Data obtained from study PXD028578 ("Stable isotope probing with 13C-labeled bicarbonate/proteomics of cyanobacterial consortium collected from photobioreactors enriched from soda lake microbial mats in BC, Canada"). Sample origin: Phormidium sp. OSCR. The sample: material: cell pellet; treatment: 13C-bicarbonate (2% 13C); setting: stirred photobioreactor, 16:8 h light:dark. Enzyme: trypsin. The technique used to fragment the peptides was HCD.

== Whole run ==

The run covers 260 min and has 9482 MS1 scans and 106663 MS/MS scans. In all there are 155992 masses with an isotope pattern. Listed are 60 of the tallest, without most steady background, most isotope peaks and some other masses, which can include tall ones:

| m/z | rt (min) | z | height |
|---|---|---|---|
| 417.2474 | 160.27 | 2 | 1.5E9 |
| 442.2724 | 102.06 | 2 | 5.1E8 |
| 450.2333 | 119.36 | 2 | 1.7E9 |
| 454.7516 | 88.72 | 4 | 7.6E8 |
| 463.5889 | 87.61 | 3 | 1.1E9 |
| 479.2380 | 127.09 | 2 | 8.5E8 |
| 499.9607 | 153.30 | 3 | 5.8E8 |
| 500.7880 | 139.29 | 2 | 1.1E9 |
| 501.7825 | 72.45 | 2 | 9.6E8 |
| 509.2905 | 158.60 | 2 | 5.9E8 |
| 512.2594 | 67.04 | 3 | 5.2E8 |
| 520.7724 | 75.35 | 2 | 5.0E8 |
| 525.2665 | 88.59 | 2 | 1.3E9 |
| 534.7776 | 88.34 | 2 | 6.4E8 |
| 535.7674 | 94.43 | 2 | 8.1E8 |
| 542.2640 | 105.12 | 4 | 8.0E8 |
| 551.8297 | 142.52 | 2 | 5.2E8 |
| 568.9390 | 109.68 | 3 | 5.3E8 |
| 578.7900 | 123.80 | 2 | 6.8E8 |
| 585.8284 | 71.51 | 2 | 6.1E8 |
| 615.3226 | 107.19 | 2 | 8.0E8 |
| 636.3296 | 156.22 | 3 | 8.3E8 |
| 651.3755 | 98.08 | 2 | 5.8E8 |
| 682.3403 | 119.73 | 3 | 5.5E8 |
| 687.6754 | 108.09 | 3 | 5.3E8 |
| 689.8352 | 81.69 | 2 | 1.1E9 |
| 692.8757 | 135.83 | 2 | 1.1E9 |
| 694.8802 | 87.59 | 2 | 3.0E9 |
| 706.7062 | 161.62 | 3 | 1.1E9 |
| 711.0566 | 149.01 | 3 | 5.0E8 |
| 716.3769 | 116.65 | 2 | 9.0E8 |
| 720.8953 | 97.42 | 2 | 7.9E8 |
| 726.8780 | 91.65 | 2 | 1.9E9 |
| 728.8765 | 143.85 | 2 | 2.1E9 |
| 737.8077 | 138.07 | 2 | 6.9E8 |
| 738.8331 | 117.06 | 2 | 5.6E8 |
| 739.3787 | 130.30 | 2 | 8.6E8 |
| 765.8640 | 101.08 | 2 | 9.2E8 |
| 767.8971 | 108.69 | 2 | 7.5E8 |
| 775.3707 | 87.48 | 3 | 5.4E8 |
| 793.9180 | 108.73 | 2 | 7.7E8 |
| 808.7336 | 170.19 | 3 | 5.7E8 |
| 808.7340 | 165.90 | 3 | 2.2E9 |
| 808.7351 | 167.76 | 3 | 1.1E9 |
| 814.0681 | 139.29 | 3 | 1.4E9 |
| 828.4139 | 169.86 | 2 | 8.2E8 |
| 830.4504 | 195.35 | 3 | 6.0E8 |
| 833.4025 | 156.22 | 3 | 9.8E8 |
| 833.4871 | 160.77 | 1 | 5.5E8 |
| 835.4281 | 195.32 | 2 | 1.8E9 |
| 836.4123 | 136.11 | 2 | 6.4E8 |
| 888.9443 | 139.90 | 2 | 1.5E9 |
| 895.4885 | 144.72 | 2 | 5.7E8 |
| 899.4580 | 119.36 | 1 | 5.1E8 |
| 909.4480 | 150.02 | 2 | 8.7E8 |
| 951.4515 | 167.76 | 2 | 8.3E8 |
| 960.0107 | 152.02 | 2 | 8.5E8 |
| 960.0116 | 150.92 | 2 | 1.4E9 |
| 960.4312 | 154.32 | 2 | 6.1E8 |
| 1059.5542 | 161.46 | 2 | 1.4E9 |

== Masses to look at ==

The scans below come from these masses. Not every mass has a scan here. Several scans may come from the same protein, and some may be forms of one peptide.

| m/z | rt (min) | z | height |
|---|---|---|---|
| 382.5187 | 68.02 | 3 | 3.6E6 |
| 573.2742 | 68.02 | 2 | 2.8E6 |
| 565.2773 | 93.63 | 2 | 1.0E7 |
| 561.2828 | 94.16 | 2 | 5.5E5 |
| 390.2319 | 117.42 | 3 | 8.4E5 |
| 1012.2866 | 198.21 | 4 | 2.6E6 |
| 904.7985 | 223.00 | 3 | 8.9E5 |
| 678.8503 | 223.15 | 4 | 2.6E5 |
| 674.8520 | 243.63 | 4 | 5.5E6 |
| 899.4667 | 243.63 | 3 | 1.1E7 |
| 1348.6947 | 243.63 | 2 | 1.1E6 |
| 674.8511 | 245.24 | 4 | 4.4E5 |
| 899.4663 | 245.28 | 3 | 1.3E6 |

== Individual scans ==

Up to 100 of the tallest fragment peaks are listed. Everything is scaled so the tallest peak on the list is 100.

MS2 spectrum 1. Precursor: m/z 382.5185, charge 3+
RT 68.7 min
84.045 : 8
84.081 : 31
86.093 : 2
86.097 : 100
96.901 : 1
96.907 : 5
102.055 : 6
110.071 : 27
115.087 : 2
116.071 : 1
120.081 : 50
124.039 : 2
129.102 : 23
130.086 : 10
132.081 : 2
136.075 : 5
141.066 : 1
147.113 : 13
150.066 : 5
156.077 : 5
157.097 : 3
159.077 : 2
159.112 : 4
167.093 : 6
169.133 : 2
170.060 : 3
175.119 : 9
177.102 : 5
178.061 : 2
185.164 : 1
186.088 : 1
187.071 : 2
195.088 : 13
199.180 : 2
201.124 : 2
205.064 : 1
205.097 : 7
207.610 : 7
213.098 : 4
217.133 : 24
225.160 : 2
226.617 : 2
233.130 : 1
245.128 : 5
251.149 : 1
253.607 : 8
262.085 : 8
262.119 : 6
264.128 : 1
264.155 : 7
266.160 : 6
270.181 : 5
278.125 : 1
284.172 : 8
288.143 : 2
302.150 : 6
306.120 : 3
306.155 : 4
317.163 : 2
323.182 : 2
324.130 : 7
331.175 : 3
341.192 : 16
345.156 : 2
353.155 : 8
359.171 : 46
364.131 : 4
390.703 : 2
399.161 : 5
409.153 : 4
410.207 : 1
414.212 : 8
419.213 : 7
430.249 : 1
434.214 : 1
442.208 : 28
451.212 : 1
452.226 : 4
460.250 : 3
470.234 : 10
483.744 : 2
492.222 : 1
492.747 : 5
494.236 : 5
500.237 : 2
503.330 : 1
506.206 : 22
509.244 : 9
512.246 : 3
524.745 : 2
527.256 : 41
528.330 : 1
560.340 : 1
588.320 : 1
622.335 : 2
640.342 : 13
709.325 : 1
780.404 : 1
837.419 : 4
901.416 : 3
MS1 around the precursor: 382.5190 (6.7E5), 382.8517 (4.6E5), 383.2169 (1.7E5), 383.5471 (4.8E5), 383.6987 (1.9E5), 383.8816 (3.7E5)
Matched peaks:
y(1)+ +K: 147.113
y(2)+ +H: 284.172
y(3)+ +G: 341.192
y(4)+ +E: 470.234
y(5)+ +G: 527.256
y(5)++: 264.128
y(6)+ +L: 640.342
y(9)+ +GGM[+15.9949]: 901.416
y(9)++: 451.212
y(10)++ +F: 524.745
b(2)+ +PF: 245.128
b(3)+ +G: 302.150
b(4)+ +G: 359.171
b(5)+ +M[+15.9949]: 506.206
y(1)-H2O+: 129.102
y(1)-NH3+: 130.086
y(2)-H2O+: 266.160
y(3)-H2O+: 323.182
y(4)-H2O+: 452.226
y(4)-H2O++: 226.617
y(5)-H2O+: 509.244
y(6)-H2O+: 622.335
y(9)-CH4SO+: 837.419
y(9)-CH4SO++: 419.213
y(9)-H2O++: 442.208
y(10)-CH4SO++: 492.747
a(2)+: 217.133
a(4)+: 331.175
internal GE-CO: 159.077
internal GH-CO: 167.093
internal FG-CO: 177.102
internal GE: 187.071
internal GH: 195.088
internal GM[+15.9949]: 205.064
internal FG: 205.097
internal GGM[+15.9949]: 262.085
internal FGG: 262.119
internal EGH-H2O: 306.120
internal EGH: 324.130
internal FGGM[+15.9949]: 409.153
immonium E-H2O: 84.045
immonium K-NH3: 84.081
immonium L/I: 86.097
immonium E: 102.055
immonium H: 110.071
immonium F: 120.081
Top candidate: PFGGM[+15.9949]LGEGHK 0.99

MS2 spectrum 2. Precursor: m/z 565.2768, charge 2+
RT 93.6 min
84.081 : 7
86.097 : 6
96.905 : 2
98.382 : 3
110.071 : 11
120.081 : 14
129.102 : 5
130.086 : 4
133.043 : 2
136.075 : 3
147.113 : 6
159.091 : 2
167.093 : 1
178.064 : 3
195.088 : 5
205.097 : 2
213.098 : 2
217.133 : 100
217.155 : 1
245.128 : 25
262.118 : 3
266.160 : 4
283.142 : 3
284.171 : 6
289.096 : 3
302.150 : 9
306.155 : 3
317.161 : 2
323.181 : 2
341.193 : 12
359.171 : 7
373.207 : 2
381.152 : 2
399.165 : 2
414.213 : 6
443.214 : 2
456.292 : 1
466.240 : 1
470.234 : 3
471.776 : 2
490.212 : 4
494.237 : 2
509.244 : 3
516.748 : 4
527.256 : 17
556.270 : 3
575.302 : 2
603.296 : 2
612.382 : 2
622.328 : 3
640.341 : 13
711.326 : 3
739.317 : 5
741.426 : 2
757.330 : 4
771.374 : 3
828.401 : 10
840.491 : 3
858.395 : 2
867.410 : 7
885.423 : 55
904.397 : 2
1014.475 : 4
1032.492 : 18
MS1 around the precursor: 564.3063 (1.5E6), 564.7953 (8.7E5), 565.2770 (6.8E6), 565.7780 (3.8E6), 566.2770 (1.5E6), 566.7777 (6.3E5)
Against scan 1, the neutral mass is about 15.99 Da lighter. The peaks in common include scan 1's b(3)+, b(4)+, y(1)+, y(2)+, y(3)+, y(4)+, y(5)+ and y(6)+. Moved by the same mass, divided by the ion's charge: scan 1's b(5)+ to 490.212, y(9)+ to 885.423, y(9)++ to 443.214, y(10)++ to 516.748.
Matched peaks:
y(1)+ +K: 147.113
y(2)+ +H: 284.171
y(3)+ +G: 341.193
y(4)+ +E: 470.234
y(5)+ +G: 527.256
y(6)+ +L: 640.341
y(7)+ +M: 771.374
y(8)+ +G: 828.401
y(9)+ +G: 885.423
y(9)++: 443.214
y(10)+ +F: 1032.492
y(10)++: 516.748
b(2)+ +PF: 245.128
b(3)+ +G: 302.150
b(4)+ +G: 359.171
b(5)+ +M: 490.212
b(6)+ +L: 603.296
y(1)-H2O+: 129.102
y(1)-NH3+: 130.086
y(2)-H2O+: 266.160
y(3)-H2O+: 323.181
y(5)-H2O+: 509.244
y(6)-H2O+: 622.328
y(9)-H2O+: 867.410
y(10)-H2O+: 1014.475
a(2)+: 217.133
a(6)+: 575.302
p-H2O++: 556.270
internal GH-CO: 167.093
internal GH: 195.088
internal FG: 205.097
internal FGG: 262.118
internal GEGH: 381.152
immonium K-NH3: 84.081
immonium L/I: 86.097
immonium H: 110.071
immonium F: 120.081
Top candidate: PFGGMLGEGHK 0.99

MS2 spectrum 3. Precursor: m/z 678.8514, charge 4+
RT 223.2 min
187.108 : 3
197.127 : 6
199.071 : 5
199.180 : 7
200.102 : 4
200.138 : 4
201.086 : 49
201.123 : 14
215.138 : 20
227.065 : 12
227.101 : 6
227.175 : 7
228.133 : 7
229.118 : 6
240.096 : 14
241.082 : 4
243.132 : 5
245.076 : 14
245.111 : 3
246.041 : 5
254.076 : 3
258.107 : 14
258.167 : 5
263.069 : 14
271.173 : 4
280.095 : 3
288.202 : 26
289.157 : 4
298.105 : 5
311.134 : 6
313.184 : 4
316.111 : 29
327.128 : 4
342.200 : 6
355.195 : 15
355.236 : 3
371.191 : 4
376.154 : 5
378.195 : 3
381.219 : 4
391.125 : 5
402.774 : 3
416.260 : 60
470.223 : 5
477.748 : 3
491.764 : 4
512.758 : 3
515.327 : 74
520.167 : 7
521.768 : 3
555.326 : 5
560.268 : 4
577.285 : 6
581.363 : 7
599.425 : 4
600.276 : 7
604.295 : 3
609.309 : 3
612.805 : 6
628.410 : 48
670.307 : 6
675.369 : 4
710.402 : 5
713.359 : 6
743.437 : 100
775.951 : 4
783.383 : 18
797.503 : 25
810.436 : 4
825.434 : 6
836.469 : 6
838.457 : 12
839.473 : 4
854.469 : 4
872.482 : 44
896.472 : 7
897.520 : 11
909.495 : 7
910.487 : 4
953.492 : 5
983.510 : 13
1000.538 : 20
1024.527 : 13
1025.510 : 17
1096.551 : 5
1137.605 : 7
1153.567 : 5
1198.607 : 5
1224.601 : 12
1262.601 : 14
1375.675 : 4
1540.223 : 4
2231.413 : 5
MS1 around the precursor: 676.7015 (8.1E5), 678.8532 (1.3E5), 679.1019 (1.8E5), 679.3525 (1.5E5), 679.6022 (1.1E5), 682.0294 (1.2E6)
Matched peaks:
y(2)+ +LR: 288.202
y(3)+ +Q: 416.260
y(4)+ +V: 515.327
y(4)++: 258.167
y(5)+ +L: 628.410
y(6)+ +D: 743.437
y(7)+ +E: 872.482
y(8)+ +Q: 1000.538
y(10)+ +DM[+15.9949]: 1262.601
y(11)+ +I: 1375.675
b(2)+ +AE: 201.086
b(3)+ +D: 316.111
b(6)+ +PEK: 670.307
b(7)+ +I: 783.383
b(8)+ +L: 896.472
b(9)+ +E: 1025.510
b(10)+ +Q: 1153.567
b(10)++: 577.285
b(11)+ +A: 1224.601
b(11)++: 612.805
y(2)-NH3+: 271.173
y(7)-H2O+: 854.469
y(8)-NH3+: 983.510
y(8)-H2O++: 491.764
y(10)-CH4SO+: 1198.607
b(3)-H2O+: 298.105
b(11)-NH3++: 604.295
internal IL-CO: 199.180
internal QA: 200.102
internal VQ-CO: 200.138
internal ID-CO: 201.123
internal LE-CO: 215.138
internal ED-H2O: 227.065
internal PE: 227.101
internal IL: 227.175
internal VQ: 228.133
internal ID: 229.118
internal EQ-H2O: 240.096
internal LE: 243.132
internal ED: 245.076
internal EQ: 258.107
internal DM[+15.9949]: 263.069
internal QAI: 313.184
internal IID: 342.200
internal PEK: 355.195
internal LEQ: 371.191
internal IDM[+15.9949]: 376.154
internal DM[+15.9949]Q: 391.125
internal DPEK: 470.223
internal DM[+15.9949]QE: 520.167
internal PEKIL: 581.363
internal PEKILE: 710.402
Top candidate: AEDPEKILEQAIIDM[+15.9949]QEDLVQLR 0.99

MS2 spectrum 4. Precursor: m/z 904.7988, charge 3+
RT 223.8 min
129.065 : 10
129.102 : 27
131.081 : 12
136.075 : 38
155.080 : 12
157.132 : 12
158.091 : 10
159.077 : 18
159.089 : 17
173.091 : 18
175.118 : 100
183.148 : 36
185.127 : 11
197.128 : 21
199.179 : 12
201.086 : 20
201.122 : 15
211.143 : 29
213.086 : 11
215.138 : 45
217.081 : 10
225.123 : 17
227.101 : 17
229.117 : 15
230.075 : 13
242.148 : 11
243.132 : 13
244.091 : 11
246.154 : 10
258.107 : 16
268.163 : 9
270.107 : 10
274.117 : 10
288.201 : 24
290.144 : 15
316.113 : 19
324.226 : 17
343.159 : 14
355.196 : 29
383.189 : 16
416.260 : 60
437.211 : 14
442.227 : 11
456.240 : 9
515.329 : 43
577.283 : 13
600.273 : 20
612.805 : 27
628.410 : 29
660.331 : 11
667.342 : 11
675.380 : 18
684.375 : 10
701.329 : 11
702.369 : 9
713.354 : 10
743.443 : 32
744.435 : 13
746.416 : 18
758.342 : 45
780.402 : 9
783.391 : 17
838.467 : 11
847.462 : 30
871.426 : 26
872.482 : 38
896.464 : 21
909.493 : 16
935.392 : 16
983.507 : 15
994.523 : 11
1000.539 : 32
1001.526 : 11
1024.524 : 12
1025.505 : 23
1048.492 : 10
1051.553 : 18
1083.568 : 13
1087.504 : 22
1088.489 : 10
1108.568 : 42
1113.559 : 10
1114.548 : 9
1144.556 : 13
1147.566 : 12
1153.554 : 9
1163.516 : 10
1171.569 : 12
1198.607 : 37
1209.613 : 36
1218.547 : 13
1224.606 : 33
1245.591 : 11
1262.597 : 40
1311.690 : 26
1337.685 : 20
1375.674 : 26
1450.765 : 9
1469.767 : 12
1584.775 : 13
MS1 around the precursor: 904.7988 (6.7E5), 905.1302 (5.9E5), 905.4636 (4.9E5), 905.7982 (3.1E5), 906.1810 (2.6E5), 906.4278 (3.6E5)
The same neutral mass as scan 3, in a different charge state. Shared peaks include that scan's y(3)+, y(4)+, y(5)+, y(6)+, y(7)+, y(8)+, y(10)+ and y(11)+.
Matched peaks:
y(1)+ +R: 175.118
y(2)+ +L: 288.201
y(3)+ +Q: 416.260
y(4)+ +V: 515.329
y(5)+ +L: 628.410
y(6)+ +D: 743.443
y(7)+ +E: 872.482
y(8)+ +Q: 1000.539
y(9)+ +M[+15.9949]: 1147.566
y(10)+ +D: 1262.597
y(11)+ +I: 1375.674
y(13)++ +AI: 780.402
b(2)+ +AE: 201.086
b(3)+ +D: 316.113
b(7)+: 783.391
b(8)+ +L: 896.464
b(9)+ +E: 1025.505
b(10)+ +Q: 1153.554
b(10)++: 577.283
b(11)+ +A: 1224.606
b(11)++: 612.805
b(12)+ +I: 1337.685
b(13)+ +I: 1450.765
y(1)-NH3+: 158.091
y(8)-NH3+: 983.507
y(9)-CH4SO+: 1083.568
y(10)-CH4SO+: 1198.607
y(10)-NH3+: 1245.591
y(11)-CH4SO+: 1311.690
b(7)-H2O++: 383.189
b(12)-H2O++: 660.331
a(2)+: 173.091
internal PEK: 355.196
internal LEQA: 442.227
internal DLVQ: 456.240
Top candidate: AEDPEKILEQAIIDM[+15.9949]QEDLVQLR 0.99

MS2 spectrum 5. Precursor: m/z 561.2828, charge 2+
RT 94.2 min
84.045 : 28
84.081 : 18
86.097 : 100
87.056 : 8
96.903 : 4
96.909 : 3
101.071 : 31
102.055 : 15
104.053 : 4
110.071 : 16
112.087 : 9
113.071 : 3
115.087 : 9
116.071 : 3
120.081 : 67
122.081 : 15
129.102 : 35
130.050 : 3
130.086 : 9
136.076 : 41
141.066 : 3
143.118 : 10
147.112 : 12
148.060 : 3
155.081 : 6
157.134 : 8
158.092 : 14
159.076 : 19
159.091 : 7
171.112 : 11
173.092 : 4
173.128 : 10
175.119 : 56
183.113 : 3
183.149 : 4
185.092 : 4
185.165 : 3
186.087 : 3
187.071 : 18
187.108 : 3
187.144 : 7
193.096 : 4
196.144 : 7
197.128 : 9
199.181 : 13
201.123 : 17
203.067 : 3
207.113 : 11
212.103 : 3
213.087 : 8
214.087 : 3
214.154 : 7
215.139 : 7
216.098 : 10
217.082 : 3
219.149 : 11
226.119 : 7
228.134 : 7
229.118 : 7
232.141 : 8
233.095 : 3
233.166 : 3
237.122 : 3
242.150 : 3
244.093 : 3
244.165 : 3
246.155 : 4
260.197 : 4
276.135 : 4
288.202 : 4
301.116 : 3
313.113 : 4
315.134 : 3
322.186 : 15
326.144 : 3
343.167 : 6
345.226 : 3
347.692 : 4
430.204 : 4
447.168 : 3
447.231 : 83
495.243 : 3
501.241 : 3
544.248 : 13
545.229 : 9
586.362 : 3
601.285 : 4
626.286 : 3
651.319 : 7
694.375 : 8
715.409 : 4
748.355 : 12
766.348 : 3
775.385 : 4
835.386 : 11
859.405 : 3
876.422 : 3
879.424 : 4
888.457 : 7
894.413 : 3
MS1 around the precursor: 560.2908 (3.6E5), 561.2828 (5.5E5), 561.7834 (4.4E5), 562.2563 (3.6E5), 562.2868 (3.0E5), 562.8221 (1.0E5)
Matched peaks:
y(1)+ +R: 175.119
y(2)+ +A: 246.155
y(5)+ +VIQ: 586.362
y(6)+ +E: 715.409
b(2)+ +DA: 187.071
b(3)+ +G: 244.093
b(7)+: 748.355
y(1)-NH3+: 158.092
a(2)+: 159.076
a(3)+: 216.098
immonium E-H2O: 84.045
immonium L/I: 86.097
immonium Q: 101.071
immonium E: 102.055
immonium R-NH3: 112.087
immonium Y: 136.076
Top candidate: DAGYEVIQAR 0.98

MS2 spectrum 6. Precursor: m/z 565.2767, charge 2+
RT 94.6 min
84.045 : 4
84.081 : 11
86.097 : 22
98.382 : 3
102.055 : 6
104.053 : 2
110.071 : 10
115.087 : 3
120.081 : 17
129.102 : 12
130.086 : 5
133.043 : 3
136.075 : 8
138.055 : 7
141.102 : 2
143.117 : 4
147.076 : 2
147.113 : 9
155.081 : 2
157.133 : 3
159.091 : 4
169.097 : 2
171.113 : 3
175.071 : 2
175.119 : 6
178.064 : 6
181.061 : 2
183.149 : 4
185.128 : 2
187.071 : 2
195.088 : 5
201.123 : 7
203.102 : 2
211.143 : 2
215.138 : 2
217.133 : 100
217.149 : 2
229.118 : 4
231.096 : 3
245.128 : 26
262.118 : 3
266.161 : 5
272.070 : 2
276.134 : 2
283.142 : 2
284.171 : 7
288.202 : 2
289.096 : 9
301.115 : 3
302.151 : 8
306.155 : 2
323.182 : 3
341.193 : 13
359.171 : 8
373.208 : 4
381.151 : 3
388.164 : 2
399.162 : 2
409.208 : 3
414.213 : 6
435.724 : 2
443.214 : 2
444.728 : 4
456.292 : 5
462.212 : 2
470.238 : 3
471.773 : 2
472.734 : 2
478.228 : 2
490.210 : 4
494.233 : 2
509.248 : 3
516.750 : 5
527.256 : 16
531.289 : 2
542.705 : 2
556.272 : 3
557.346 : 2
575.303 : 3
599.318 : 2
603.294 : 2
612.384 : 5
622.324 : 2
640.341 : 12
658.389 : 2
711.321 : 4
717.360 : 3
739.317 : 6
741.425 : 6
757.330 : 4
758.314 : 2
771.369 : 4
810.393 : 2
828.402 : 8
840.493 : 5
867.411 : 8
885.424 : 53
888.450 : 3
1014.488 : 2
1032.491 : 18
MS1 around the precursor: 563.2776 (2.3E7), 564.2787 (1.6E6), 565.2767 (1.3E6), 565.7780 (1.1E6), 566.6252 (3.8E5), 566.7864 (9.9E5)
The same precursor as scan 2. The peaks in common include scan 2's y(4)+, y(5)+, y(6)+, y(8)+, y(9)+, y(9)++, y(10)+ and y(10)++.
Matched peaks:
y(1)+ +K: 147.113
y(2)+ +H: 284.171
y(3)+ +G: 341.193
y(4)+ +E: 470.238
y(5)+ +G: 527.256
y(6)+ +L: 640.341
y(8)+ +GM: 828.402
y(9)+ +G: 885.424
y(9)++: 443.214
y(10)+ +F: 1032.491
y(10)++: 516.750
b(2)+ +PF: 245.128
b(3)+ +G: 302.151
b(4)+ +G: 359.171
b(5)+ +M: 490.210
b(6)+ +L: 603.294
y(1)-H2O+: 129.102
y(1)-NH3+: 130.086
y(2)-H2O+: 266.161
y(3)-H2O+: 323.182
y(5)-H2O+: 509.248
y(6)-H2O+: 622.324
y(8)-H2O+: 810.393
y(9)-H2O+: 867.411
y(10)-H2O+: 1014.488
a(2)+: 217.133
a(6)+: 575.303
p-H2O++: 556.272
internal LG-CO: 143.117
internal LG: 171.113
internal GE: 187.071
internal GH: 195.088
internal FGG: 262.118
internal GEGH: 381.151
immonium E-H2O: 84.045
immonium K-NH3: 84.081
immonium L/I: 86.097
immonium E: 102.055
immonium M: 104.053
immonium H: 110.071
immonium F: 120.081
Top candidate: PFGGMLGEGHK 0.99

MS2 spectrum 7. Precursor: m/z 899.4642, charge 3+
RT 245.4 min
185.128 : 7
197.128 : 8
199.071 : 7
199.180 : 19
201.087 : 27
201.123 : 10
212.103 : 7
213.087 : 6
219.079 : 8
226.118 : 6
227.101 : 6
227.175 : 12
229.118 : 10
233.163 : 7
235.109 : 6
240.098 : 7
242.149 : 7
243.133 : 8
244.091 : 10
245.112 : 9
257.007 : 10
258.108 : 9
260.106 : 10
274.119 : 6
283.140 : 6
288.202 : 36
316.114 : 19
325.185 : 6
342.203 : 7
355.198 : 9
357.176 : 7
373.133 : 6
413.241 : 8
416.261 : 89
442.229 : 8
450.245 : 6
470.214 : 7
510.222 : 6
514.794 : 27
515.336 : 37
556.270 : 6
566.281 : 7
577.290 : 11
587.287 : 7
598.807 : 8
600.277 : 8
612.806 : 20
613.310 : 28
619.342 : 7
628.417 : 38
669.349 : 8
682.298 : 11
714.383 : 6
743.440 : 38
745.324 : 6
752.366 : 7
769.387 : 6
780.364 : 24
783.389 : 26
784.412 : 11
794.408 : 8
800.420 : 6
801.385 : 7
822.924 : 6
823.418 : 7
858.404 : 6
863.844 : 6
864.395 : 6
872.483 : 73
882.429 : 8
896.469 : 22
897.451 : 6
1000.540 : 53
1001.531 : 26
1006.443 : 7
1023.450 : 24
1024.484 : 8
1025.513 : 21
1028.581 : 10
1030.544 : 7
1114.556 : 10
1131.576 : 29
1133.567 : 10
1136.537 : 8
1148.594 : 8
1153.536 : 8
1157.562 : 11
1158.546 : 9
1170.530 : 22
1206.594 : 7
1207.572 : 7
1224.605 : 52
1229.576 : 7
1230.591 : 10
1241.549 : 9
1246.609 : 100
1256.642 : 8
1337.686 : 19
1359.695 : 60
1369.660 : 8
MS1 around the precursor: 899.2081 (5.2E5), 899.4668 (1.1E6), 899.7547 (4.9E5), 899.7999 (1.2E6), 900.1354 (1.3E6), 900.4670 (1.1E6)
Against scan 4, the neutral mass is about 16.00 Da lighter. Recurring here: scan 4's b(12)+, y(2)+, y(3)+, y(4)+, y(5)+, y(6)+, y(7)+ and y(8)+. Moved by the same mass: scan 4's y(9)+ to 1131.576, y(10)+ to 1246.609, y(11)+ to 1359.695.
Matched peaks:
y(2)+ +LR: 288.202
y(3)+ +Q: 416.261
y(4)+ +V: 515.336
y(5)+ +L: 628.417
y(6)+ +D: 743.440
y(7)+ +E: 872.483
y(8)+ +Q: 1000.540
y(9)+ +M: 1131.576
y(10)+ +D: 1246.609
y(11)+ +I: 1359.695
b(2)+ +AE: 201.087
b(3)+ +D: 316.114
b(7)+: 783.389
b(8)+ +L: 896.469
b(9)+ +E: 1025.513
b(10)++ +Q: 577.290
b(11)+ +A: 1224.605
b(11)++: 612.806
b(12)+ +I: 1337.686
b(12)++: 669.349
y(9)-NH3+: 1114.556
y(10)-NH3+: 1229.576
b(10)-NH3+: 1136.537
b(11)-H2O+: 1206.594
b(11)-NH3+: 1207.572
internal AI: 185.128
internal IL-CO: 199.180
internal ID-CO: 201.123
internal DP: 213.087
internal PE: 227.101
internal IL: 227.175
internal ID: 229.118
internal EQ-H2O: 240.098
internal QL: 242.149
internal LE: 243.133
internal EQ: 258.108
internal MQ: 260.106
internal IID: 342.203
internal PEK: 355.198
internal QED: 373.133
internal AIID: 413.241
internal LEQA: 442.229
b(11)++ M+1: 613.310
Top candidate: AEDPEKILEQAIIDMQEDLVQLR 0.99

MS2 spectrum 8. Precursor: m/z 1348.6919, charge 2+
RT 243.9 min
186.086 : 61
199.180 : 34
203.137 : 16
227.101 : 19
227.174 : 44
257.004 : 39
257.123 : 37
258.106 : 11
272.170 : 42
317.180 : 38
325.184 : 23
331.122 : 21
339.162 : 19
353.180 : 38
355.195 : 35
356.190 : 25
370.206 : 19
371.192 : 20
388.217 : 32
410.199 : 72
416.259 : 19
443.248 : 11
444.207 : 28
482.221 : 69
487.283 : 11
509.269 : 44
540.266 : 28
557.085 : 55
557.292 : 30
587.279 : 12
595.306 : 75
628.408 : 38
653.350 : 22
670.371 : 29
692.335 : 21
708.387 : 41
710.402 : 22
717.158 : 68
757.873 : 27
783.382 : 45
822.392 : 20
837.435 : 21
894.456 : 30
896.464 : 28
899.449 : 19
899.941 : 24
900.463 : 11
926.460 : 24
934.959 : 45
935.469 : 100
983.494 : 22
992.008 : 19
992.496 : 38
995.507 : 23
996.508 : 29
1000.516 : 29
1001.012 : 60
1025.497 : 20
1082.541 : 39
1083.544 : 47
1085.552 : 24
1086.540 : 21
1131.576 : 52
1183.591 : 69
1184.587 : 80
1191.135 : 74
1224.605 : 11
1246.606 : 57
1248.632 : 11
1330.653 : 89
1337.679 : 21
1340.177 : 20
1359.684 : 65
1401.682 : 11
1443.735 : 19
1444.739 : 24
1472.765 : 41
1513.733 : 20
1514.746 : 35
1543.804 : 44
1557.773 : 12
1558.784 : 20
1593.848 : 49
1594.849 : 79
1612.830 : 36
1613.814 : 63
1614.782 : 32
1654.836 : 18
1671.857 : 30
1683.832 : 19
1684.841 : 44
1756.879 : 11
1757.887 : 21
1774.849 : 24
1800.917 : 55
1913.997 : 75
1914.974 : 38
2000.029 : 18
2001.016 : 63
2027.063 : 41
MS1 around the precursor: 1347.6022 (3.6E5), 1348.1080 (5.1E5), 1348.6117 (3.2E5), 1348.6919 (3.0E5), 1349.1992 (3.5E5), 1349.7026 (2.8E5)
The same neutral mass as scan 7, at another charge. Shared peaks include that scan's b(9)+, b(11)+, b(12)+, y(3)+, y(5)+, y(9)+, y(10)+ and y(11)+.
Matched peaks:
y(3)+ +QLR: 416.259
y(5)+ +LV: 628.408
y(9)+: 1131.576
y(10)+ +D: 1246.606
y(11)+ +I: 1359.684
y(12)+ +I: 1472.765
y(13)+ +A: 1543.804
y(14)+ +Q: 1671.857
y(15)+ +E: 1800.917
y(16)+ +L: 1913.997
y(17)+ +I: 2027.063
y(20)++ +PEK: 1191.135
y(21)++ +D: 1248.632
b(7)+: 783.382
b(8)+ +L: 896.464
b(9)+ +E: 1025.497
b(11)+ +QA: 1224.605
b(12)+ +I: 1337.679
y(8)-NH3+: 983.494
y(14)-NH3+: 1654.836
p-NH3++: 1340.177
internal LEQ-H2O: 353.180
internal PEK: 355.195
internal LEQ: 371.192
internal PEKILE: 710.402
Top candidate: AEDPEKILEQAIIDMQEDLVQLR 0.99

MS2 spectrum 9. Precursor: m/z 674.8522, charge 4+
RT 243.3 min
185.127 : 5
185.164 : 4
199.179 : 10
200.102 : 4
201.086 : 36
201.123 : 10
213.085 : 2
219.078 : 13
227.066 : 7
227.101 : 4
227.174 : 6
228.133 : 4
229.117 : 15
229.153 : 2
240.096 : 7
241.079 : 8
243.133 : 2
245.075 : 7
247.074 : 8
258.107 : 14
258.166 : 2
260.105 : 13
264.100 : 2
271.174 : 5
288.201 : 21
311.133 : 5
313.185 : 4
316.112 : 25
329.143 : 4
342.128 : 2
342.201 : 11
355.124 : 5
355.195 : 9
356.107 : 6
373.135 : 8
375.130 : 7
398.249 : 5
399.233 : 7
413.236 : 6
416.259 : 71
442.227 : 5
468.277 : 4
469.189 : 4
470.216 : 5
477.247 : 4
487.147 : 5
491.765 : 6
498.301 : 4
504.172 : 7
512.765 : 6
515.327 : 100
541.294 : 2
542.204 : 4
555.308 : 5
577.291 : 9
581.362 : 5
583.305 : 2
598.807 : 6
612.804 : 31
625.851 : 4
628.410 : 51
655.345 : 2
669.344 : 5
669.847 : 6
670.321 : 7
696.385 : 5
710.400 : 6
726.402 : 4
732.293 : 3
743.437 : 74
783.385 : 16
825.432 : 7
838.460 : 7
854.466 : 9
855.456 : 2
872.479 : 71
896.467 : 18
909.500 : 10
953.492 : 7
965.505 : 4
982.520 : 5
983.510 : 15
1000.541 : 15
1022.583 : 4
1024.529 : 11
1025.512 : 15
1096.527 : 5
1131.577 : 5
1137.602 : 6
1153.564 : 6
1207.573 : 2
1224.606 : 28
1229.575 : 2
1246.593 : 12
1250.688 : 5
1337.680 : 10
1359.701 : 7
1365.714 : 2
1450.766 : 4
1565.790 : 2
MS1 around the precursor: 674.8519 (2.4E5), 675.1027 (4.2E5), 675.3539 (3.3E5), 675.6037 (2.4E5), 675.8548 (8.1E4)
The same neutral mass as scan 7, in a different charge state, but 2 min earlier. The peaks in common include that scan's y(4)+, y(5)+, y(6)+, y(7)+, y(8)+, y(9)+, y(10)+ and y(11)+.
Matched peaks:
y(2)+ +LR: 288.201
y(3)+ +Q: 416.259
y(4)+ +V: 515.327
y(4)++: 258.166
y(5)+ +L: 628.410
y(6)+ +D: 743.437
y(7)+ +E: 872.479
y(8)+ +Q: 1000.541
y(9)+ +M: 1131.577
y(10)+ +D: 1246.593
y(11)+ +I: 1359.701
b(2)+ +AE: 201.086
b(3)+ +D: 316.112
b(5)+ +PE: 542.204
b(7)+ +KI: 783.385
b(8)+ +L: 896.467
b(9)+ +E: 1025.512
b(10)+ +Q: 1153.564
b(10)++: 577.291
b(11)+ +A: 1224.606
b(11)++: 612.804
b(12)+ +I: 1337.680
b(12)++: 669.344
b(13)+ +I: 1450.766
b(14)+ +D: 1565.790
y(2)-NH3+: 271.174
y(3)-H2O+: 398.249
y(3)-NH3+: 399.233
y(4)-NH3+: 498.301
y(6)-NH3+: 726.402
y(7)-H2O+: 854.466
y(7)-NH3+: 855.456
y(8)-H2O+: 982.520
y(8)-NH3+: 983.510
y(8)-H2O++: 491.765
y(10)-NH3+: 1229.575
b(11)-NH3+: 1207.573
internal AI: 185.127
internal IL-CO: 199.179
internal QA: 200.102
internal ID-CO: 201.123
internal DP: 213.085
internal DM-CO: 219.078
internal ED-H2O: 227.066
internal PE: 227.101
internal IL: 227.174
internal VQ: 228.133
internal ID: 229.117
internal EQ-H2O: 240.096
internal LE: 243.133
internal ED: 245.075
internal DM: 247.074
internal EQ: 258.107
internal MQ: 260.105
internal EQA-H2O: 311.133
internal QAI: 313.185
internal EQA: 329.143
internal EDP: 342.128
internal IID: 342.201
internal QED-H2O: 355.124
internal PEK: 355.195
internal QED: 373.135
internal DMQ: 375.130
internal AIID: 413.236
internal LEQA: 442.227
internal PEKI: 468.277
internal DMQE: 504.172
internal PEKIL: 581.362
internal PEKILE: 710.400
b(12)++ M+1: 669.847
Top candidate: AEDPEKILEQAIIDMQEDLVQLR 0.99

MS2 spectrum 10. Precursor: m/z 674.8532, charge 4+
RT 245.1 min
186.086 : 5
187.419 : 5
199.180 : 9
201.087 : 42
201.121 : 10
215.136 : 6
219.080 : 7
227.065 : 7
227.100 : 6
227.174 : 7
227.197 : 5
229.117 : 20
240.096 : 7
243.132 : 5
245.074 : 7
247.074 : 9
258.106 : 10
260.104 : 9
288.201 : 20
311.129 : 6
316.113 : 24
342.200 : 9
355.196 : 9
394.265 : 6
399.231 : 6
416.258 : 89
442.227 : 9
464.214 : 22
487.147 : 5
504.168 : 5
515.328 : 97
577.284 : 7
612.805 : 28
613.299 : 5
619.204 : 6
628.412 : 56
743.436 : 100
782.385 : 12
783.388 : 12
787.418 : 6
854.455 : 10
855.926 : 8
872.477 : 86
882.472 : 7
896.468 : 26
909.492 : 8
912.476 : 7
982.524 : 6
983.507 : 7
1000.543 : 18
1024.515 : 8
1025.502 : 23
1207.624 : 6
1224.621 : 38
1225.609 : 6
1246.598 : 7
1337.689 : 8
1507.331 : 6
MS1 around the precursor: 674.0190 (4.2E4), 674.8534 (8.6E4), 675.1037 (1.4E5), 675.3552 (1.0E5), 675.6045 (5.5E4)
The same precursor as scan 9, but 2 min later. Shared peaks include that scan's y(2)+, y(3)+, y(4)+, y(5)+, y(6)+, y(7)+, y(8)+ and y(10)+.
Matched peaks:
y(2)+ +LR: 288.201
y(3)+ +Q: 416.258
y(4)+ +V: 515.328
y(5)+ +L: 628.412
y(6)+ +D: 743.436
y(7)+ +E: 872.477
y(8)+ +Q: 1000.543
y(10)+ +DM: 1246.598
b(2)+ +AE: 201.087
b(3)+ +D: 316.113
b(7)+: 783.388
b(8)+ +L: 896.468
b(9)+ +E: 1025.502
b(10)++ +Q: 577.284
b(11)+ +A: 1224.621
b(11)++: 612.805
b(12)+ +I: 1337.689
y(3)-NH3+: 399.231
y(8)-H2O+: 982.524
y(8)-NH3+: 983.507
internal IL-CO: 199.180
internal ID-CO: 201.121
internal LE-CO: 215.136
internal DM-CO: 219.080
internal ED-H2O: 227.065
internal PE: 227.100
internal IL: 227.174
internal ID: 229.117
internal EQ-H2O: 240.096
internal LE: 243.132
internal ED: 245.074
internal DM: 247.074
internal EQ: 258.106
internal MQ: 260.104
internal IID: 342.200
internal PEK: 355.196
internal LEQA: 442.227
Top candidate: AEDPEKILEQAIIDMQEDLVQLR 0.99

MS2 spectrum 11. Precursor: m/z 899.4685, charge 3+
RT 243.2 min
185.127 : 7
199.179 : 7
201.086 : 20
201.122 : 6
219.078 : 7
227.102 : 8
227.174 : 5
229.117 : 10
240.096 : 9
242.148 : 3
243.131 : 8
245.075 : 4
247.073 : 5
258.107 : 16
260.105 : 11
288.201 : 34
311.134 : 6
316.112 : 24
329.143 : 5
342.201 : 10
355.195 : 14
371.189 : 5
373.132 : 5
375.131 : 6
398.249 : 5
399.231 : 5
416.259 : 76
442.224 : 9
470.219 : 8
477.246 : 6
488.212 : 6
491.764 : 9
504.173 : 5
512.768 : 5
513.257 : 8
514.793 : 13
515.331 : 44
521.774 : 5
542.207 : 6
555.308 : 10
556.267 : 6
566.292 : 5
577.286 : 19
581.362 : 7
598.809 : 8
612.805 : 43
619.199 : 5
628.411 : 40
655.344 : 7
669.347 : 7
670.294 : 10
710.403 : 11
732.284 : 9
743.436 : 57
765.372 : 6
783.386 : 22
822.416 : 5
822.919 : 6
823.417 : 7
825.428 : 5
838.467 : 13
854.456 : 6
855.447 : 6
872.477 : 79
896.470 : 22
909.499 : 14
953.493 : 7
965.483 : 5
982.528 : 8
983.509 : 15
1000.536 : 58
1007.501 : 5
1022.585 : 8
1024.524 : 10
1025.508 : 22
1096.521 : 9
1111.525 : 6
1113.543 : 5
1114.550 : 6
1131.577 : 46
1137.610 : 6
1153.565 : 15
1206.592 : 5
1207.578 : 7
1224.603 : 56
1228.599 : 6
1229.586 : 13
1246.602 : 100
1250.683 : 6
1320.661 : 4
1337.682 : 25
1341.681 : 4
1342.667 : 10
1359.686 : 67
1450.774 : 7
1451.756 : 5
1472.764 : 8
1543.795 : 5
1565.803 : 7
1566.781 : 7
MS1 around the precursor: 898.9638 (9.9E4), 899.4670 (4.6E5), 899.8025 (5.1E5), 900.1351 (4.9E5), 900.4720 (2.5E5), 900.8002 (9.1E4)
Same neutral mass as scan 10, at another charge, but 2 min earlier. The peaks in common include that scan's y(2)+, y(3)+, y(4)+, y(5)+, y(6)+, y(7)+, y(8)+ and y(10)+.
Matched peaks:
y(2)+ +LR: 288.201
y(3)+ +Q: 416.259
y(4)+ +V: 515.331
y(5)+ +L: 628.411
y(6)+ +D: 743.436
y(7)+ +E: 872.477
y(8)+ +Q: 1000.536
y(9)+ +M: 1131.577
y(9)++: 566.292
y(10)+ +D: 1246.602
y(11)+ +I: 1359.686
y(12)+ +I: 1472.764
y(13)+ +A: 1543.795
b(2)+ +AE: 201.086
b(3)+ +D: 316.112
b(5)+ +PE: 542.207
b(6)+ +K: 670.294
b(7)+ +I: 783.386
b(8)+ +L: 896.470
b(9)+ +E: 1025.508
b(9)++: 513.257
b(10)+ +Q: 1153.565
b(10)++: 577.286
b(11)+ +A: 1224.603
b(11)++: 612.805
b(12)+ +I: 1337.682
b(12)++: 669.347
b(13)+ +I: 1450.774
b(14)+ +D: 1565.803
y(3)-H2O+: 398.249
y(3)-NH3+: 399.231
y(7)-NH3+: 855.447
y(8)-H2O+: 982.528
y(8)-NH3+: 983.509
y(8)-H2O++: 491.764
y(9)-NH3+: 1114.550
y(10)-H2O+: 1228.599
y(10)-NH3+: 1229.586
y(11)-H2O+: 1341.681
y(11)-NH3+: 1342.667
b(7)-H2O+: 765.372
b(9)-H2O+: 1007.501
b(11)-H2O+: 1206.592
b(11)-NH3+: 1207.578
b(12)-NH3+: 1320.661
internal AI: 185.127
internal IL-CO: 199.179
internal ID-CO: 201.122
internal DM-CO: 219.078
internal PE: 227.102
internal IL: 227.174
internal ID: 229.117
internal EQ-H2O: 240.096
internal QL: 242.148
internal LE: 243.131
internal ED: 245.075
internal DM: 247.073
internal EQ: 258.107
internal MQ: 260.105
internal EQA-H2O: 311.134
internal EQA: 329.143
internal IID: 342.201
internal PEK: 355.195
internal LEQ: 371.189
internal QED: 373.132
internal DMQ: 375.131
internal LEQA: 442.224
internal DPEK: 470.219
internal IDMQ: 488.212
internal DMQE: 504.173
internal PEKIL: 581.362
internal PEKILE: 710.403
Top candidate: AEDPEKILEQAIIDMQEDLVQLR 0.99

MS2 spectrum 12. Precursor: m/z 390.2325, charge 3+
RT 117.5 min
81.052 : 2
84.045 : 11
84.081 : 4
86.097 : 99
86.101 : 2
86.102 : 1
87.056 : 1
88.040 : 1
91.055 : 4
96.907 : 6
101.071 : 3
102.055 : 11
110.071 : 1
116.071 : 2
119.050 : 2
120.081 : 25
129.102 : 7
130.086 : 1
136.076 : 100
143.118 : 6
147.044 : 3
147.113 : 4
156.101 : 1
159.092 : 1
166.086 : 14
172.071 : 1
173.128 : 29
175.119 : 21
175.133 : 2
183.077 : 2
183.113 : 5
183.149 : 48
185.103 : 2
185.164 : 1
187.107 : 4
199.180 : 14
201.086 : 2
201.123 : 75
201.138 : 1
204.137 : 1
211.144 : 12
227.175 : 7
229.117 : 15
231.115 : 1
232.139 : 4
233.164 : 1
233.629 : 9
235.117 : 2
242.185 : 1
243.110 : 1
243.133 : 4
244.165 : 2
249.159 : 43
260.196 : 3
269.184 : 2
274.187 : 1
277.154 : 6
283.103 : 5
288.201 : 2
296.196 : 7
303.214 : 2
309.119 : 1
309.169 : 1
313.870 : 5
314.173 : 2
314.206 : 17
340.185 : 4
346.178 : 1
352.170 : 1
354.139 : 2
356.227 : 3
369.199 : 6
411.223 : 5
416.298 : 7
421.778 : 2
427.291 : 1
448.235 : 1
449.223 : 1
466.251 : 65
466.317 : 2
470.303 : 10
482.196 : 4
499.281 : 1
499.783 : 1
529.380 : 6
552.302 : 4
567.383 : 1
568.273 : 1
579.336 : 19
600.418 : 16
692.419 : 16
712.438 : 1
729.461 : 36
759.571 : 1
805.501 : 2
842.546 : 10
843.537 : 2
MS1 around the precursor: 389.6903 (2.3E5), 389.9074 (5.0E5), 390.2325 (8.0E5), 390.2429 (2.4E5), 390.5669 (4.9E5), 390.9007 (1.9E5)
Matched peaks:
y(1)+ +R: 175.119
y(2)+ +G: 232.139
y(3)+ +H: 369.199
y(3)++: 185.103
y(4)+ +P: 466.251
y(4)++: 233.629
y(5)+ +I: 579.336
y(6)+ +I: 692.419
y(7)+ +L: 805.501
b(2)+ +YL: 277.154
y(3)-NH3+: 352.170
y(4)-NH3+: 449.223
b(3)-H2O+: 346.178
a(2)+: 249.159
internal LS-CO: 173.128
internal LS-H2O: 183.113
internal IP-CO: 183.149
internal LI-CO: 199.180
internal LS: 201.123
internal IP: 211.144
internal LI: 227.175
internal PH: 235.117
internal LSL-H2O: 296.196
internal LSL: 314.206
internal LSLI: 427.291
immonium L/I: 86.097
immonium H: 110.071
immonium Y: 136.076
Top candidate: YLSLIIPHGR 0.99

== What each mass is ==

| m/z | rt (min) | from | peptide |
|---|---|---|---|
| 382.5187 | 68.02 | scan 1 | PFGGM[+15.9949]LGEGHK |
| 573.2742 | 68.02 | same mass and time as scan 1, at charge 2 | PFGGM[+15.9949]LGEGHK |
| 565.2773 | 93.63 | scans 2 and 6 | PFGGMLGEGHK |
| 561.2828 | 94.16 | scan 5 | DAGYEVIQAR |
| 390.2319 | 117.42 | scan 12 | YLSLIIPHGR |
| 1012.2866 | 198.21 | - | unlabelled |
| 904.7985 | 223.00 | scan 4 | AEDPEKILEQAIIDM[+15.9949]QEDLVQLR |
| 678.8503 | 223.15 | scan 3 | AEDPEKILEQAIIDM[+15.9949]QEDLVQLR |
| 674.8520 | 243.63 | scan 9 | AEDPEKILEQAIIDMQEDLVQLR |
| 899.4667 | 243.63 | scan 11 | AEDPEKILEQAIIDMQEDLVQLR |
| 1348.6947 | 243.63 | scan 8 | AEDPEKILEQAIIDMQEDLVQLR |
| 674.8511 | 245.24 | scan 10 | AEDPEKILEQAIIDMQEDLVQLR |
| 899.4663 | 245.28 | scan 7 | AEDPEKILEQAIIDMQEDLVQLR |